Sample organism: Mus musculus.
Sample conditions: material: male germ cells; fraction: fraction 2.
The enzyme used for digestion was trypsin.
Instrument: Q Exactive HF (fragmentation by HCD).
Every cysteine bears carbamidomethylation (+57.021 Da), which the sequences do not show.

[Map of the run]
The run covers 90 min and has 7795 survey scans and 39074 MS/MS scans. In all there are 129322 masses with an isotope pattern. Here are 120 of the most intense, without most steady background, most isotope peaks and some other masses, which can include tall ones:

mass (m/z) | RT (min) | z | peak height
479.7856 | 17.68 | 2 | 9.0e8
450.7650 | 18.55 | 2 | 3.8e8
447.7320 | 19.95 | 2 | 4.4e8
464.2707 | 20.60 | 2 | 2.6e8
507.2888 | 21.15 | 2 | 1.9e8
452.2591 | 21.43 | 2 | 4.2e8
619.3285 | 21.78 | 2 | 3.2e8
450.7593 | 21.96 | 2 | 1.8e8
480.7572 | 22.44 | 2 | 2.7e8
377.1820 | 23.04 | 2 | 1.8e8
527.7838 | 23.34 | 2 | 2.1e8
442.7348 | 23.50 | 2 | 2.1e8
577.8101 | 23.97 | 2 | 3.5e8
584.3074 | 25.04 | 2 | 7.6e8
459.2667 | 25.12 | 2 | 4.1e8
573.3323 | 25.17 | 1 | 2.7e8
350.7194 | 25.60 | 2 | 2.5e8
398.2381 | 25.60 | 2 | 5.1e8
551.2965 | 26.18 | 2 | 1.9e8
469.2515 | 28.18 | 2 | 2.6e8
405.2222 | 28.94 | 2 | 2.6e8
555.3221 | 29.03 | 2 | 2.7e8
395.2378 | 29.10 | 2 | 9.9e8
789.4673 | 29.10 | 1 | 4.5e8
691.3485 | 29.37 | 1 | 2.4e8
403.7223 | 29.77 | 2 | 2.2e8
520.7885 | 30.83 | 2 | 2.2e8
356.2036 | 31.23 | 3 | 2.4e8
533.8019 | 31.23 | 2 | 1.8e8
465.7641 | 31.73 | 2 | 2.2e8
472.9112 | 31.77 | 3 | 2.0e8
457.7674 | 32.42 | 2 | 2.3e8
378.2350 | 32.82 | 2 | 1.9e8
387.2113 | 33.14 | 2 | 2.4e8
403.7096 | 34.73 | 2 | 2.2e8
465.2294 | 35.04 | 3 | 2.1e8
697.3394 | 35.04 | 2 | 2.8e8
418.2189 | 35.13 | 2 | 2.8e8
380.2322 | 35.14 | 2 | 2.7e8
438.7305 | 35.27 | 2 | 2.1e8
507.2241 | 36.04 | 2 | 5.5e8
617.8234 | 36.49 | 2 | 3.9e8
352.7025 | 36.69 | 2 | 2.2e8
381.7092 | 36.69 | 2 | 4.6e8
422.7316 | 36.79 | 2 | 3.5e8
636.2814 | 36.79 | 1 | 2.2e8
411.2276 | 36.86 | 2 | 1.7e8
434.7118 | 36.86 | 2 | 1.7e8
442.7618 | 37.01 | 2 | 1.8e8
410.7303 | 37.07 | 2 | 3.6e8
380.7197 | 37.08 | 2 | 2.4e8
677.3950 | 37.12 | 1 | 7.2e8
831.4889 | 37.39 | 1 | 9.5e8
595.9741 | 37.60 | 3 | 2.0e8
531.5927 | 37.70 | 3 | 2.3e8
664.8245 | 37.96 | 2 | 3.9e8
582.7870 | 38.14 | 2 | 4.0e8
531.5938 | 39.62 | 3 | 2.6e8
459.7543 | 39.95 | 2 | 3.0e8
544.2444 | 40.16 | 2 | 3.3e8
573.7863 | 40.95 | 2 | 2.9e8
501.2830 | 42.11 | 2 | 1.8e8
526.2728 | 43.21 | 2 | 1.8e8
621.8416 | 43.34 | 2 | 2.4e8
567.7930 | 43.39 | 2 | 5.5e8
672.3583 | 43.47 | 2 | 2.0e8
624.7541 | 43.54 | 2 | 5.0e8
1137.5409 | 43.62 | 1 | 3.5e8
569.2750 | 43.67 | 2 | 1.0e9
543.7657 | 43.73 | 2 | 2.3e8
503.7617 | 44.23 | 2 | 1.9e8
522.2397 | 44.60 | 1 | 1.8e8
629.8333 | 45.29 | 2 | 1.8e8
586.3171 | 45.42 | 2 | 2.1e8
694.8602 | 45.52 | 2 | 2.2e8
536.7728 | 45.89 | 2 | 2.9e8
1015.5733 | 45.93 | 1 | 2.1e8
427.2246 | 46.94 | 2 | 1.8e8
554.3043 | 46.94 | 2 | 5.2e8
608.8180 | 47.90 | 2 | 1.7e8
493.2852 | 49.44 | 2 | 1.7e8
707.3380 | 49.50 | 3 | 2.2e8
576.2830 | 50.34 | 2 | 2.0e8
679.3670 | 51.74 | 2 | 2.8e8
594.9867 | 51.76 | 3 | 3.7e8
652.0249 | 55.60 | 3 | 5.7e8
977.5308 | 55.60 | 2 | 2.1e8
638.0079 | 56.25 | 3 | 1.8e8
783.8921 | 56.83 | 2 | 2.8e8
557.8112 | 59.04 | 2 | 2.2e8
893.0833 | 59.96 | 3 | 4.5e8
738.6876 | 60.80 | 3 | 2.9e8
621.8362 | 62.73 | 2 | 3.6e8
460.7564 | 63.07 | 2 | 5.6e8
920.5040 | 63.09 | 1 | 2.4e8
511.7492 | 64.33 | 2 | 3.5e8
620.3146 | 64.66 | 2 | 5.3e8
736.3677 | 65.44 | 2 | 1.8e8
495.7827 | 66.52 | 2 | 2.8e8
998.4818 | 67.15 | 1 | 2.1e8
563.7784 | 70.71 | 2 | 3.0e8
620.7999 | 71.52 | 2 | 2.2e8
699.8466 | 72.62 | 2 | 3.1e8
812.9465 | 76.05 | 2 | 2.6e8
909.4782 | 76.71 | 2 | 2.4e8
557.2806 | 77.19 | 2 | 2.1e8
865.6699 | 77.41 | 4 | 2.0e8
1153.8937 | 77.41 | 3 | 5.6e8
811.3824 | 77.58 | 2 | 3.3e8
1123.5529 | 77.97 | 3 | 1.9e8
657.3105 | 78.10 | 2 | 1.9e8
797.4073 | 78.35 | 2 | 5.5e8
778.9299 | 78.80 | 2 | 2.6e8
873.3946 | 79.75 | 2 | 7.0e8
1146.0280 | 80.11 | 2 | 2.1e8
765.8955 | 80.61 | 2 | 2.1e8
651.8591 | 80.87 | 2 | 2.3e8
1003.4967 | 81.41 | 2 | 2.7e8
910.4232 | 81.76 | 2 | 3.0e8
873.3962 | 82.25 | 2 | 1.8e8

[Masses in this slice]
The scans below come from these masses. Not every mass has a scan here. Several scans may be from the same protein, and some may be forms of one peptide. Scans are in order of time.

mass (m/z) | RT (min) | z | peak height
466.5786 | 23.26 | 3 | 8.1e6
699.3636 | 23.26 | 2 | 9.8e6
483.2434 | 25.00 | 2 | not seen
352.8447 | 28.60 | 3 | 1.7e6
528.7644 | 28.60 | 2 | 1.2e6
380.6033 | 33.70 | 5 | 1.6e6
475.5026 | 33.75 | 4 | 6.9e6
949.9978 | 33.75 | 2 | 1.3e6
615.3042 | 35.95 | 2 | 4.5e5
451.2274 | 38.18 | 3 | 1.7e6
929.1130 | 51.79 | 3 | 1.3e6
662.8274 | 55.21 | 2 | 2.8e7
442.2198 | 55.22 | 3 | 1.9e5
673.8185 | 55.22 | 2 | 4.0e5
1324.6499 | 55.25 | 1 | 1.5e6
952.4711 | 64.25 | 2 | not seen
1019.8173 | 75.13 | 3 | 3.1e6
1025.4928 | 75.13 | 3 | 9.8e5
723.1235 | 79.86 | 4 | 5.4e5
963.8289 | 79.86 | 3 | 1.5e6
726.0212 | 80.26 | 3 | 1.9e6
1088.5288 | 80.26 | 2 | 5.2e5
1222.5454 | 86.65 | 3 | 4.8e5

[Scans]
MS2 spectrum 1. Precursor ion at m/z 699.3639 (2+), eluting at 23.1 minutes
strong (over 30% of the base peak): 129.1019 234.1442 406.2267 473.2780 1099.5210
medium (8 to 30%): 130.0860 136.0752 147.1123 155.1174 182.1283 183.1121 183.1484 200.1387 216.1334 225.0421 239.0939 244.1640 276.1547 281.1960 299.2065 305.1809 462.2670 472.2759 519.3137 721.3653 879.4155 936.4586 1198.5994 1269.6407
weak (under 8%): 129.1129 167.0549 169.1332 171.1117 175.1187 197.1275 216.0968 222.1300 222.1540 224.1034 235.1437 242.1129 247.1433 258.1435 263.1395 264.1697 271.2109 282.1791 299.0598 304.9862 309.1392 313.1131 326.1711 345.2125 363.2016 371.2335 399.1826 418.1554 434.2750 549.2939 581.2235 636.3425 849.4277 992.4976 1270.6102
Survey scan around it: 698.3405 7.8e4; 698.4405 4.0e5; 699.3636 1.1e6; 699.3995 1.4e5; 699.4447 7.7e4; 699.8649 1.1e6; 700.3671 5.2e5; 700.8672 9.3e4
Candidates, best first: {"KAVYSQSDITASK": "near certain"}
Labelled peaks:
y1 147.1123
y2 234.1442
y3 305.1809
y4 406.2267
y5 519.3137
y7 721.3653
y8 849.4277
y9 936.4586
y10 1099.5210
y11 1198.5994
y12 1269.6407
b2 200.1387
b3 299.2065
b4 462.2670
b5 549.2939
b8 879.4155
b9 992.4976
y1-H2O 129.1019
y1-NH3 130.0860
y2-H2O 216.1334
b2-H2O 182.1283
b2-NH3 183.1121
b3-H2O 281.1960
b3-NH3 282.1791
a3 271.2109
a4 434.2750
internal-AV 171.1117
internal-SQ 216.0968
internal-VY-CO 235.1437
internal-VY 263.1395
internal-SQSD 418.1554
imm(Y) 136.0752

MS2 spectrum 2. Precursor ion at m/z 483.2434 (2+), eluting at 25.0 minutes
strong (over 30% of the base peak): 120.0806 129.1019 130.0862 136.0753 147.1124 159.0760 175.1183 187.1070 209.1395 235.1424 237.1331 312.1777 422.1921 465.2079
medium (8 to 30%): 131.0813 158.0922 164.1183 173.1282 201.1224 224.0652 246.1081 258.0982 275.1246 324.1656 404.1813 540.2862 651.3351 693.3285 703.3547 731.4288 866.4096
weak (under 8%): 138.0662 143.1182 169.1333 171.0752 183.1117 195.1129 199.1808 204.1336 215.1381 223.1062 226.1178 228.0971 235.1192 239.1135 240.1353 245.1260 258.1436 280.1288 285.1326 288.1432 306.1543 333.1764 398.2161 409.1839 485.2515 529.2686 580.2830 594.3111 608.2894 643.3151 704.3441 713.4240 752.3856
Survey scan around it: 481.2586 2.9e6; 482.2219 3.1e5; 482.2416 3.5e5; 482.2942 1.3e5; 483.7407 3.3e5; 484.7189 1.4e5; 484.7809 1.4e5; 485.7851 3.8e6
Candidates, best first: {"VYYIDHR": "near certain"}
Labelled peaks:
y1 175.1183
y2 312.1777
y4 540.2862
y5 703.3547
y6 866.4096
y1-NH3 158.0922
b2-H2O 245.1260
a2 235.1424
imm(Y) 136.0753

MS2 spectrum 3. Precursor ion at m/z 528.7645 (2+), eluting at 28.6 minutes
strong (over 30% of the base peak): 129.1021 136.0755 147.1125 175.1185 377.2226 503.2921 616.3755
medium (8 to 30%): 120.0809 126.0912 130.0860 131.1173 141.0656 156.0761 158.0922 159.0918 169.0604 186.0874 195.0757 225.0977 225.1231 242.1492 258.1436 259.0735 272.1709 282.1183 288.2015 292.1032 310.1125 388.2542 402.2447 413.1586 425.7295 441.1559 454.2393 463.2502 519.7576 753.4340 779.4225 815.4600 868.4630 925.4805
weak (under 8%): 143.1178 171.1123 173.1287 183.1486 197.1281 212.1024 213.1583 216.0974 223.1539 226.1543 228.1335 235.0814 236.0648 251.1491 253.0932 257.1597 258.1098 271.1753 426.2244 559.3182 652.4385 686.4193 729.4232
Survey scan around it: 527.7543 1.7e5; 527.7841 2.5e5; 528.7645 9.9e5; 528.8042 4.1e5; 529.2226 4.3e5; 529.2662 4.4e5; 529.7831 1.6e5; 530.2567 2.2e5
Candidates, best first: {"MGN[+0.9840]HLTNLR": "near certain"}
Labelled peaks:
y1 175.1185
y2 288.2015
y3 402.2447
y4 503.2921
y5 616.3755
y6 753.4340
y6^2 377.2226
y7 868.4630
y8 925.4805
y8^2 463.2502
b4 441.1559
y1-NH3 158.0922
y2-NH3 271.1753
y7-H2O^2 425.7295
y7-NH3^2 426.2244
y8-H2O^2 454.2393
a4 413.1586
parent-H2O^2 519.7576
internal-TN 216.0974
internal-HL-CO 223.1539
internal-N[+0.9840]H-CO 225.0977
internal-NL 228.1335
internal-HL 251.1491
internal-N[+0.9840]H 253.0932
internal-GN[+0.9840]H 310.1125

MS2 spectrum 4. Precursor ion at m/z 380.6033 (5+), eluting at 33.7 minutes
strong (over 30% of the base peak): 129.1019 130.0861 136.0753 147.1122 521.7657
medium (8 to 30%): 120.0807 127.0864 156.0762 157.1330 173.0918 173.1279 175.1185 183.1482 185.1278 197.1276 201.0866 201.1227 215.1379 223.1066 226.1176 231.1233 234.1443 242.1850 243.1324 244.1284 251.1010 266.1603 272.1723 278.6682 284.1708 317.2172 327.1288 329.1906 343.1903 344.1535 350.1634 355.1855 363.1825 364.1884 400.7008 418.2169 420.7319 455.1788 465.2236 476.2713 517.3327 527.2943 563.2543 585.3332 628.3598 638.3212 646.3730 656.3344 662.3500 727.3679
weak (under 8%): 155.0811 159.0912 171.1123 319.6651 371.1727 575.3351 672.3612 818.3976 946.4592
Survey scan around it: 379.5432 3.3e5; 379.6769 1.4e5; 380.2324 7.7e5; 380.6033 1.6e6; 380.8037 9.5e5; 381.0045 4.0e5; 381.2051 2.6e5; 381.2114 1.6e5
Candidates, best first: {"YSLKPNDQILAEDKHK": "near certain"}
Labelled peaks:
y1 147.1122
y2 284.1708
y4 527.2943
y5 656.3344
y6 727.3679
y6^3 243.1324
y7^2 420.7319
b2 251.1010
b3 364.1884
b7 818.3976
b8 946.4592
y1-H2O 129.1019
y1-NH3 130.0861
y2-H2O 266.1603
y5-H2O 638.3212
y5-H2O^2 319.6651
y6-H2O^2 355.1855
b6-H2O^2 343.1903
b7-H2O^2 400.7008
b8-NH3^2 465.2236
b9-NH3^2 521.7657
a2 223.1066
internal-PND 327.1288
imm(Y) 136.0753

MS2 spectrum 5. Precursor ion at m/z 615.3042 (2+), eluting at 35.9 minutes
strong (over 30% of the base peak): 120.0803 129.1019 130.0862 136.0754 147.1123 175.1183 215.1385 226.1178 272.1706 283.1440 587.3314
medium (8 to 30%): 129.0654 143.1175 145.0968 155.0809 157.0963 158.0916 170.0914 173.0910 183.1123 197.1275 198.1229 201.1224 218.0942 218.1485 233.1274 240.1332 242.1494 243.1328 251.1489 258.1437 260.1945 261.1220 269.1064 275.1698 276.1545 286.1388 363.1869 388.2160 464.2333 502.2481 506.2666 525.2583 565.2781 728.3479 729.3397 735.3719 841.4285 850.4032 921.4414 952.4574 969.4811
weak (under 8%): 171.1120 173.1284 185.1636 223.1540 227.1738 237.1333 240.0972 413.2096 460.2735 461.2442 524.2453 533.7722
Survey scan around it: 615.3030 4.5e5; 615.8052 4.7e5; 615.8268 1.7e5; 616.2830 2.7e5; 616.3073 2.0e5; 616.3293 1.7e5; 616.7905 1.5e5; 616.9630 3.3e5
Candidates, best first: {"YPQIYTTSEK": "near certain"}
Labelled peaks:
y1 147.1123
y2 276.1545
y3 363.1869
y4 464.2333
y5 565.2781
y5^2 283.1440
y6 728.3479
y7 841.4285
y8 969.4811
y9^2 533.7722
b2 261.1220
y1-H2O 129.1019
y1-NH3 130.0862
y2-H2O 258.1437
y8-NH3 952.4574
y9-NH3^2 525.2583
b7-NH3 850.4032
a2 233.1274
imm(Y) 136.0754

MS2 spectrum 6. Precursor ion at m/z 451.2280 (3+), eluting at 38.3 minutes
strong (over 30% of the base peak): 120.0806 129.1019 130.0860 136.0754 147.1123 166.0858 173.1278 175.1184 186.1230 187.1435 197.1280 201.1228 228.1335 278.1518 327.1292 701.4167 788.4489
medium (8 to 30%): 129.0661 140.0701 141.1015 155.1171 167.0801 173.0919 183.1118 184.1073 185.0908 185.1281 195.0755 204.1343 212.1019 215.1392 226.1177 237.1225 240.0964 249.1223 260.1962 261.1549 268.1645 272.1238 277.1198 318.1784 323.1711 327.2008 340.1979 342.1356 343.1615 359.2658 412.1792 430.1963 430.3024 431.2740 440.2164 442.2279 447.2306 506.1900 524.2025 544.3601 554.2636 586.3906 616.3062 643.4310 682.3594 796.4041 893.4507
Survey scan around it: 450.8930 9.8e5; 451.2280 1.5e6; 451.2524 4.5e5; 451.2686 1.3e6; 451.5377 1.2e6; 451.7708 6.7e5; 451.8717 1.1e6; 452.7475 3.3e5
Candidates, best first: unidentified

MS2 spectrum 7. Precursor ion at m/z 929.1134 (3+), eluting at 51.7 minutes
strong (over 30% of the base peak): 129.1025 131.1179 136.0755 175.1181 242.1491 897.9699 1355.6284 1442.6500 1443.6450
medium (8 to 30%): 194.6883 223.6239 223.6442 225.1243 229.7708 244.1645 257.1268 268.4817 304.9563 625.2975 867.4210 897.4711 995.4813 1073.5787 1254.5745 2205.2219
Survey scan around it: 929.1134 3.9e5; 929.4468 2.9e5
Candidates, best first: {"LQQNVDKLEHHSTQMQELFSSER at M+1": "very likely"}
Labelled peaks:
y1 175.1181
y5 625.2975
y7 867.4210
y8 995.4813
y10 1254.5745
y11 1355.6284
y12 1442.6500
b2 242.1491
b2-NH3 225.1243
y12 13C 1443.6450

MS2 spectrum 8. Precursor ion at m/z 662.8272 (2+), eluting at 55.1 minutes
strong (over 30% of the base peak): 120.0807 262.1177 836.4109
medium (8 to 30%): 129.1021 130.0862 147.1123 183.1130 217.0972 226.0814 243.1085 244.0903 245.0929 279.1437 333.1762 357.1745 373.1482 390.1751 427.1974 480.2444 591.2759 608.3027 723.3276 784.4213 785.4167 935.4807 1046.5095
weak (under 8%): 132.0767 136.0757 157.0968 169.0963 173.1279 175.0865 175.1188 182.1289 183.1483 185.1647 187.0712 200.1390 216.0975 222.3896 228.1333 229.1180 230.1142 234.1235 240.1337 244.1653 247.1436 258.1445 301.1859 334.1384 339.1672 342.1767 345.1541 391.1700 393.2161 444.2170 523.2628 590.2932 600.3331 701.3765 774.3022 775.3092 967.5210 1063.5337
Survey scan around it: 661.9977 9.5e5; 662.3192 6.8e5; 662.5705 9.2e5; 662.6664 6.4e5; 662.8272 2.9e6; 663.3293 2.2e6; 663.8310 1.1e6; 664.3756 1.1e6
Candidates, best first: {"FNQVLDQFGEK": "near certain"}
Labelled peaks:
y1 147.1123
y3 333.1762
y4 480.2444
y5 608.3027
y6 723.3276
y7 836.4109
y8 935.4807
y9 1063.5337
b2 262.1177
b3 390.1751
y1-H2O 129.1021
y1-NH3 130.0862
y2-H2O 258.1445
y5-H2O 590.2932
y5-NH3 591.2759
y9-NH3 1046.5095
y9-H2O^2 523.2628
b2-NH3 245.0929
b3-NH3 373.1482
a2 234.1235
internal-GE 187.0712
internal-QV-CO 200.1390
internal-DQ-CO 216.0975
internal-QV 228.1333
internal-LD 229.1180
internal-NQ 243.1085
internal-DQ 244.0903
internal-FGE 334.1384
internal-NQV 342.1767
internal-LDQ 357.1745
imm(F) 120.0807

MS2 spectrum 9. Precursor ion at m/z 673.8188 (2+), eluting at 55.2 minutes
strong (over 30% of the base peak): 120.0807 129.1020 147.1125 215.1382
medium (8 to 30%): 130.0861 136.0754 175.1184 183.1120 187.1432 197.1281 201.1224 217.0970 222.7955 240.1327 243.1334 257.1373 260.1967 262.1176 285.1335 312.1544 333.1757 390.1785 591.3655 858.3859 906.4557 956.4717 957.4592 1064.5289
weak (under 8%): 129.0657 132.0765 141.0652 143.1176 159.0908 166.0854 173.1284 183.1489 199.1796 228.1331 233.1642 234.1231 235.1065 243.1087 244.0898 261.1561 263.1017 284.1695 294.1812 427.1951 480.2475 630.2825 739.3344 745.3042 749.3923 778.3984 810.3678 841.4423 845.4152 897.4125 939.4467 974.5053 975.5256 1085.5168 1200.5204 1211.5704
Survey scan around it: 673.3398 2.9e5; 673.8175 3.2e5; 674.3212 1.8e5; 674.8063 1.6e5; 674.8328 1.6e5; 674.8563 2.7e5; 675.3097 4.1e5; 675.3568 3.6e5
Relative to scan 8, this peptide measures about 21.98 Da heavier. The peaks in common include scan 8's b2, b3, y1, y3 and y4. Moved by the same mass: that scan's y6 to 745.3042, y7 to 858.3859, y8 to 957.4592, y9 to 1085.5168.
Candidates, best first: {"FNQVLDQFGEK + a sodium ion in place of a proton (+21.982 Da) (site open)": "very likely"}
Labelled peaks:
y1 147.1125
y3 333.1757
y4 480.2475
y6 745.3042
y7 858.3859
y8 957.4592
y9 1085.5168
b2 262.1176
b3 390.1785
b6 739.3344
b10 1200.5204
y1-H2O 129.1020
y1-NH3 130.0861
y8-H2O 939.4467
a2 234.1231
imm(F) 120.0807

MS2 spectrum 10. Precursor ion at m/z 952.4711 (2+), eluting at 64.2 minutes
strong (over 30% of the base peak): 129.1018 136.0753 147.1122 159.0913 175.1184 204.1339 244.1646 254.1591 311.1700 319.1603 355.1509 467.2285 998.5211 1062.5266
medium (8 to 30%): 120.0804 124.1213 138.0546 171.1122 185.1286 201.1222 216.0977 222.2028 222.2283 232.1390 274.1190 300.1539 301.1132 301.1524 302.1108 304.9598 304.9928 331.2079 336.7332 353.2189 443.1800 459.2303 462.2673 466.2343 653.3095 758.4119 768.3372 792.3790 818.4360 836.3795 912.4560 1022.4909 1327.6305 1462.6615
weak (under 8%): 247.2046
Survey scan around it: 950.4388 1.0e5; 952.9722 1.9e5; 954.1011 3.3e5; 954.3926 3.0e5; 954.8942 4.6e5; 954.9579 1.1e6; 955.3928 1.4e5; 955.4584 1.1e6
Candidates, best first: {"IGASLADVDPM[+15.9949]QLDTSVR": "very likely"}
Labelled peaks:
y1 175.1184
y4 462.2673
y7 818.4360
y9 1062.5266
y13 1462.6615
b2 171.1122
b13 1327.6305
y9-CH4SO 998.5211
b4-H2O 311.1700

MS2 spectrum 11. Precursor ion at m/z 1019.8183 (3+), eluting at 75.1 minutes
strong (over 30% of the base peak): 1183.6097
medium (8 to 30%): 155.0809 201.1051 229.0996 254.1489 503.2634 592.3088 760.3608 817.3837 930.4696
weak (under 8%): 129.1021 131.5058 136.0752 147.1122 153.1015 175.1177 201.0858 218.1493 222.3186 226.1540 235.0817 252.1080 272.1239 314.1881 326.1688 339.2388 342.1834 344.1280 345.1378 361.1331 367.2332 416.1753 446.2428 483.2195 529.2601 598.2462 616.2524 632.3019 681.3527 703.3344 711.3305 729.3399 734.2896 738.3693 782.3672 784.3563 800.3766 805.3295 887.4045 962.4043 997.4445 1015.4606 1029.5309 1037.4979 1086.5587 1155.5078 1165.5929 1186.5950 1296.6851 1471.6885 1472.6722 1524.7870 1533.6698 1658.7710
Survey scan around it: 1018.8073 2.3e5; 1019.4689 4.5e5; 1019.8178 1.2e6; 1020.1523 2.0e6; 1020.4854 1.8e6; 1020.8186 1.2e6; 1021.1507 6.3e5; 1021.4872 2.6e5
Candidates, best first: {"AEATQDLASGASASSADPMIPGVLGGAEGPMAK": "near certain"}
Labelled peaks:
y1 147.1122
y2 218.1493
y4 446.2428
y5 503.2634
y6 632.3019
y7 703.3344
y8 760.3608
y9 817.3837
y10 930.4696
y11 1029.5309
y12 1086.5587
y13 1183.6097
y13^2 592.3088
y14 1296.6851
y16 1524.7870
b2 201.0858
b3 272.1239
b6 616.2524
b7 729.3399
b8 800.3766
b9 887.4045
b11 1015.4606
b17 1533.6698
y1-H2O 129.1021
y13-H2O 1165.5929
b5-H2O 483.2195
b6-H2O 598.2462
b7-H2O 711.3305
b8-H2O 782.3672
b11-H2O 997.4445
b13-H2O 1155.5078
internal-PG 155.0809
internal-PM-CO 201.1051
internal-PM 229.0996
internal-PGV 254.1489
internal-PMI 342.1834
internal-DPM 344.1280
internal-TQD 345.1378
internal-SSAD 361.1331
internal-IPGV 367.2332
internal-ATQD 416.1753

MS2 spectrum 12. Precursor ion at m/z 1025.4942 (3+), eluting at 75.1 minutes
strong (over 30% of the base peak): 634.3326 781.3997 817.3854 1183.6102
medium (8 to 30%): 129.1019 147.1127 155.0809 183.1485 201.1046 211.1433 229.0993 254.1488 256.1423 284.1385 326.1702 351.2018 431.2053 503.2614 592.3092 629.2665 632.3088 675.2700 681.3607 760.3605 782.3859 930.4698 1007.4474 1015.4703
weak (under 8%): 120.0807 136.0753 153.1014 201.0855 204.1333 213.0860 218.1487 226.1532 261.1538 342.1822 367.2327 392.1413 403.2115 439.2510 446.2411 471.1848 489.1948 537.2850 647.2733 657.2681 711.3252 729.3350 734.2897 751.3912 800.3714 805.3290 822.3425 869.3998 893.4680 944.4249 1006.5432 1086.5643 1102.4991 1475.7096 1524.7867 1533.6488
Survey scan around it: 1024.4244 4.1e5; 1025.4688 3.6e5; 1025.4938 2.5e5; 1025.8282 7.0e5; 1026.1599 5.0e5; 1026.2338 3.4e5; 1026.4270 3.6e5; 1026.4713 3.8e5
Candidates, best first: {"AEATQDLASGASASSADPM[+15.9949]IPGVLGGAEGPMAK at M+1": "very likely"}
Labelled peaks:
y1 147.1127
y2 218.1487
y4 446.2411
y5 503.2614
y6 632.3088
y8 760.3605
y9 817.3854
y10 930.4698
y12 1086.5643
y13 1183.6102
y13^2 592.3092
b2 201.0855
b7 729.3350
b8 800.3714
b10 944.4249
b11 1015.4703
b12 1102.4991
b17 1533.6488
y1-H2O 129.1019
b7-H2O 711.3252
b9-H2O 869.3998
internal-PGV 254.1488
internal-IPGV 367.2327

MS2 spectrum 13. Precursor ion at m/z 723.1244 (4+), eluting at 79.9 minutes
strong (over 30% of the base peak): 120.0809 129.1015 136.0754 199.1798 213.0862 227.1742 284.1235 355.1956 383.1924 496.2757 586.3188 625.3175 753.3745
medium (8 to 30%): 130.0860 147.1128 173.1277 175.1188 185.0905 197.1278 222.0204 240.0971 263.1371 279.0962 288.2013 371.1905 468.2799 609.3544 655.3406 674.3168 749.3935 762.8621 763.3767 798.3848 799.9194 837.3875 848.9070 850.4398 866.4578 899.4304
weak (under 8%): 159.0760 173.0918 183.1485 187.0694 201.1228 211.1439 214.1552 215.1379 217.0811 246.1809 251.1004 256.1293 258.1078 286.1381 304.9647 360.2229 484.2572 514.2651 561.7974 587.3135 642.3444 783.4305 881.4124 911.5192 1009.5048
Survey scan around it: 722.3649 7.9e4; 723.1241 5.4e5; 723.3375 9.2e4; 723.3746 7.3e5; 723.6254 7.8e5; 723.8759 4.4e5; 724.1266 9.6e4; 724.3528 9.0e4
Candidates, best first: {"LLPDAVLEQLTTASEADIKKS[+79.9663]PENVK": "near certain"}
Labelled peaks:
y1 147.1128
y2 246.1809
y3 360.2229
y5 586.3188
y7 881.4124
y8 1009.5048
y9^2 561.7974
y13^2 762.8621
y14^2 798.3848
y15^2 848.9070
y16^2 899.4304
b2 227.1742
b6 609.3544
y1-H2O 129.1015
y1-NH3 130.0860
y6-H3PO4 655.3406
y7-H3PO4 783.4305
y8-H3PO4 911.5192
y14-H3PO4^2 749.3935
y15-H3PO4^2 799.9194
y16-H3PO4^2 850.4398
a2 199.1798
internal-PDA 284.1235
internal-DAV 286.1381
internal-LEQ 371.1905
internal-PDAV 383.1924
internal-PDAVL 496.2757
internal-PDAVLE 625.3175

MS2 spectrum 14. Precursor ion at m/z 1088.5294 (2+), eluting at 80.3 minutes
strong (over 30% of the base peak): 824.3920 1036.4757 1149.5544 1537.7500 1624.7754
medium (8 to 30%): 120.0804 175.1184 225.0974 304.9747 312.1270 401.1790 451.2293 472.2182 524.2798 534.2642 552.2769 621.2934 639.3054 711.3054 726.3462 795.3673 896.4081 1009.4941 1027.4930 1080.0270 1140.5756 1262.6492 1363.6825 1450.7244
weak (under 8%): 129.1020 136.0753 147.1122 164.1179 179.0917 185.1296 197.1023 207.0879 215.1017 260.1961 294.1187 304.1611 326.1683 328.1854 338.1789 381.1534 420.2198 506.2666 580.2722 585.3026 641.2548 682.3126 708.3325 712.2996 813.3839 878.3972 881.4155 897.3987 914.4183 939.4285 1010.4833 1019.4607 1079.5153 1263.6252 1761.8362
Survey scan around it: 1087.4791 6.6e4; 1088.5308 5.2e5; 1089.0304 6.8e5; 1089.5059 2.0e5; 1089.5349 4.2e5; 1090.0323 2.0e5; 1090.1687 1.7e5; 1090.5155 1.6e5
Candidates, best first: {"VDLSHSSSTLLPDLMEFER": "near certain"}
Labelled peaks:
y1 175.1184
y2 304.1611
y3 451.2293
y4 580.2722
y5 711.3054
y6 824.3920
y7 939.4285
y8 1036.4757
y9 1149.5544
y10 1262.6492
y11 1363.6825
y12 1450.7244
y13 1537.7500
y14 1624.7754
y15 1761.8362
y15^2 881.4155
b2 215.1017
b3 328.1854
b5 552.2769
b6 639.3054
b7 726.3462
b8 813.3839
b9 914.4183
b10 1027.4930
b11 1140.5756
y8-NH3 1019.4607
b5-H2O 534.2642
b6-H2O 621.2934
b7-H2O 708.3325
b8-H2O 795.3673
b9-H2O 896.4081
b10-H2O 1009.4941
a5 524.2798
parent-H2O^2 1079.5153
parent-NH3^2 1080.0270
internal-SH-CO 197.1023
internal-SH-H2O 207.0879
internal-SH 225.0974
internal-SHS-H2O 294.1187
internal-SHS 312.1270
internal-LPD 326.1683
internal-LSH 338.1789
imm(F) 120.0804

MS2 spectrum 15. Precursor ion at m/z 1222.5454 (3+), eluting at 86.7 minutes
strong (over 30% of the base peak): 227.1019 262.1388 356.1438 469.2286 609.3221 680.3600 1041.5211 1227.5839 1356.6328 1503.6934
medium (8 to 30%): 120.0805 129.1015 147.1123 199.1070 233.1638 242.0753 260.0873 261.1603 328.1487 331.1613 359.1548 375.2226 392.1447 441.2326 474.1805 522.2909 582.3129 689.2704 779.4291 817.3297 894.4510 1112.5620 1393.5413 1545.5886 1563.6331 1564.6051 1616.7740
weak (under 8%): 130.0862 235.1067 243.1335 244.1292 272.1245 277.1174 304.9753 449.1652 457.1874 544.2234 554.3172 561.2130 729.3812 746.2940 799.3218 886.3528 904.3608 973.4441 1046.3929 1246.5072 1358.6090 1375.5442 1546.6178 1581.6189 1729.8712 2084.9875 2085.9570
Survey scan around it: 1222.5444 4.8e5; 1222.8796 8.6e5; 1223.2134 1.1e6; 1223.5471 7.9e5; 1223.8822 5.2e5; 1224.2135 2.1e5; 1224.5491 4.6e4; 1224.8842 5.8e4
Candidates, best first: {"DSGVDSQGASCSLESTPEEILFEDAFDVASFLDK": "near certain"}
Labelled peaks:
y1 147.1123
y2 262.1388
y3 375.2226
y4 522.2909
y5 609.3221
y6 680.3600
y7 779.4291
y8 894.4510
y9 1041.5211
y10 1112.5620
y11 1227.5839
y12 1356.6328
y13 1503.6934
y14 1616.7740
y15 1729.8712
y18 2084.9875
b3 260.0873
b4 359.1548
b5 474.1805
b6 561.2130
b7 689.2704
b8 746.2940
b9 817.3297
b10 904.3608
b14 1393.5413
b16 1581.6189
y1-H2O 129.1015
y1-NH3 130.0862
y2-H2O 244.1292
b3-H2O 242.0753
b9-H2O 799.3218
b10-H2O 886.3528
b13-H2O 1246.5072
b14-H2O 1375.5442
b16-NH3 1564.6051
a4 331.1613
internal-TP 199.1070
internal-PE 227.1019
internal-LF-CO 233.1638
internal-SF 235.1067
internal-LE 243.1335
internal-LF 261.1603
internal-GVD 272.1245
internal-FE 277.1174
internal-TPE 328.1487
internal-PEE 356.1438
internal-FED 392.1447
internal-DAFD 449.1652
internal-PEEI 469.2286
internal-PEEIL 582.3129
internal-PEEILF 729.3812
imm(F) 120.0805

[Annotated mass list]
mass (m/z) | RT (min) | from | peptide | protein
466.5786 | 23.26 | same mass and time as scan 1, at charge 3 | KAVYSQSDITASK | Stra8
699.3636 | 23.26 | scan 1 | KAVYSQSDITASK | Stra8
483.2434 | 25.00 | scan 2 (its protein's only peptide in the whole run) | VYYIDHR | Wwc1 (rests on one peptide)
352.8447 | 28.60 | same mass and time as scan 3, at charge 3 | MGN[+0.9840]HLTNLR | Ftl1
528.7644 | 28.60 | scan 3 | MGN[+0.9840]HLTNLR | Ftl1
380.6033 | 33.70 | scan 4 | YSLKPNDQILAEDKHK | Adk
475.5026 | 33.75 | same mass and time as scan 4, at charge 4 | YSLKPNDQILAEDKHK | Adk
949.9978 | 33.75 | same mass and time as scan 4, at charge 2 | YSLKPNDQILAEDKHK | Adk
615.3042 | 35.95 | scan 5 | YPQIYTTSEK | Atad2
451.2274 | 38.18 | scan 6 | unknown | -
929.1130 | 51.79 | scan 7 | LQQNVDKLEHHSTQMQELFSSER at M+1 | Kif15
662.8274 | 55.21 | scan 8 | FNQVLDQFGEK | Psmd3
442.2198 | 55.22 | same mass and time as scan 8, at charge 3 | FNQVLDQFGEK | Psmd3
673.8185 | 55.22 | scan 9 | FNQVLDQFGEK and a sodium ion in place of a proton (+21.982 Da), position not fixed by the fragments | Psmd3
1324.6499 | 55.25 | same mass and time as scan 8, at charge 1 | FNQVLDQFGEK | Psmd3
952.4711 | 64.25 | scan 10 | IGASLADVDPM[+15.9949]QLDTSVR | Atad2
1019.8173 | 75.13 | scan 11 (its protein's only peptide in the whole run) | AEATQDLASGASASSADPMIPGVLGGAEGPMAK | Ube2s (rests on one peptide)
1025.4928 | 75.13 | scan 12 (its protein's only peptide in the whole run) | AEATQDLASGASASSADPM[+15.9949]IPGVLGGAEGPMAK at M+1 | Ube2s (rests on one peptide)
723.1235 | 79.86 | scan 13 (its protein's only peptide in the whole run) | LLPDAVLEQLTTASEADIKKS[+79.9663]PENVK | Nol7 (rests on one peptide)
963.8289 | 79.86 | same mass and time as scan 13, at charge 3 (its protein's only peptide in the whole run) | LLPDAVLEQLTTASEADIKKS[+79.9663]PENVK | Nol7 (rests on one peptide)
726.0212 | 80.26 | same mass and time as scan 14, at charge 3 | VDLSHSSSTLLPDLMEFER | Stra8
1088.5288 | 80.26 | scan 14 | VDLSHSSSTLLPDLMEFER | Stra8
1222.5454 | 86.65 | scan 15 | DSGVDSQGASCSLESTPEEILFEDAFDVASFLDK | Stra8

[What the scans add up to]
- Scans 1, 14 and 15: 3 peptides of Stimulated by retinoic acid gene 8 protein (Stra8, P70278). These scans cover residues 52-64, 196-214 and 291-324 of its 393 residues.
- Scans 5 and 10: 2 peptides of ATPase family AAA domain-containing protein 2 (Atad2, Q8CDM1). These scans cover residues 62-79 and 310-319 of its 1040 residues.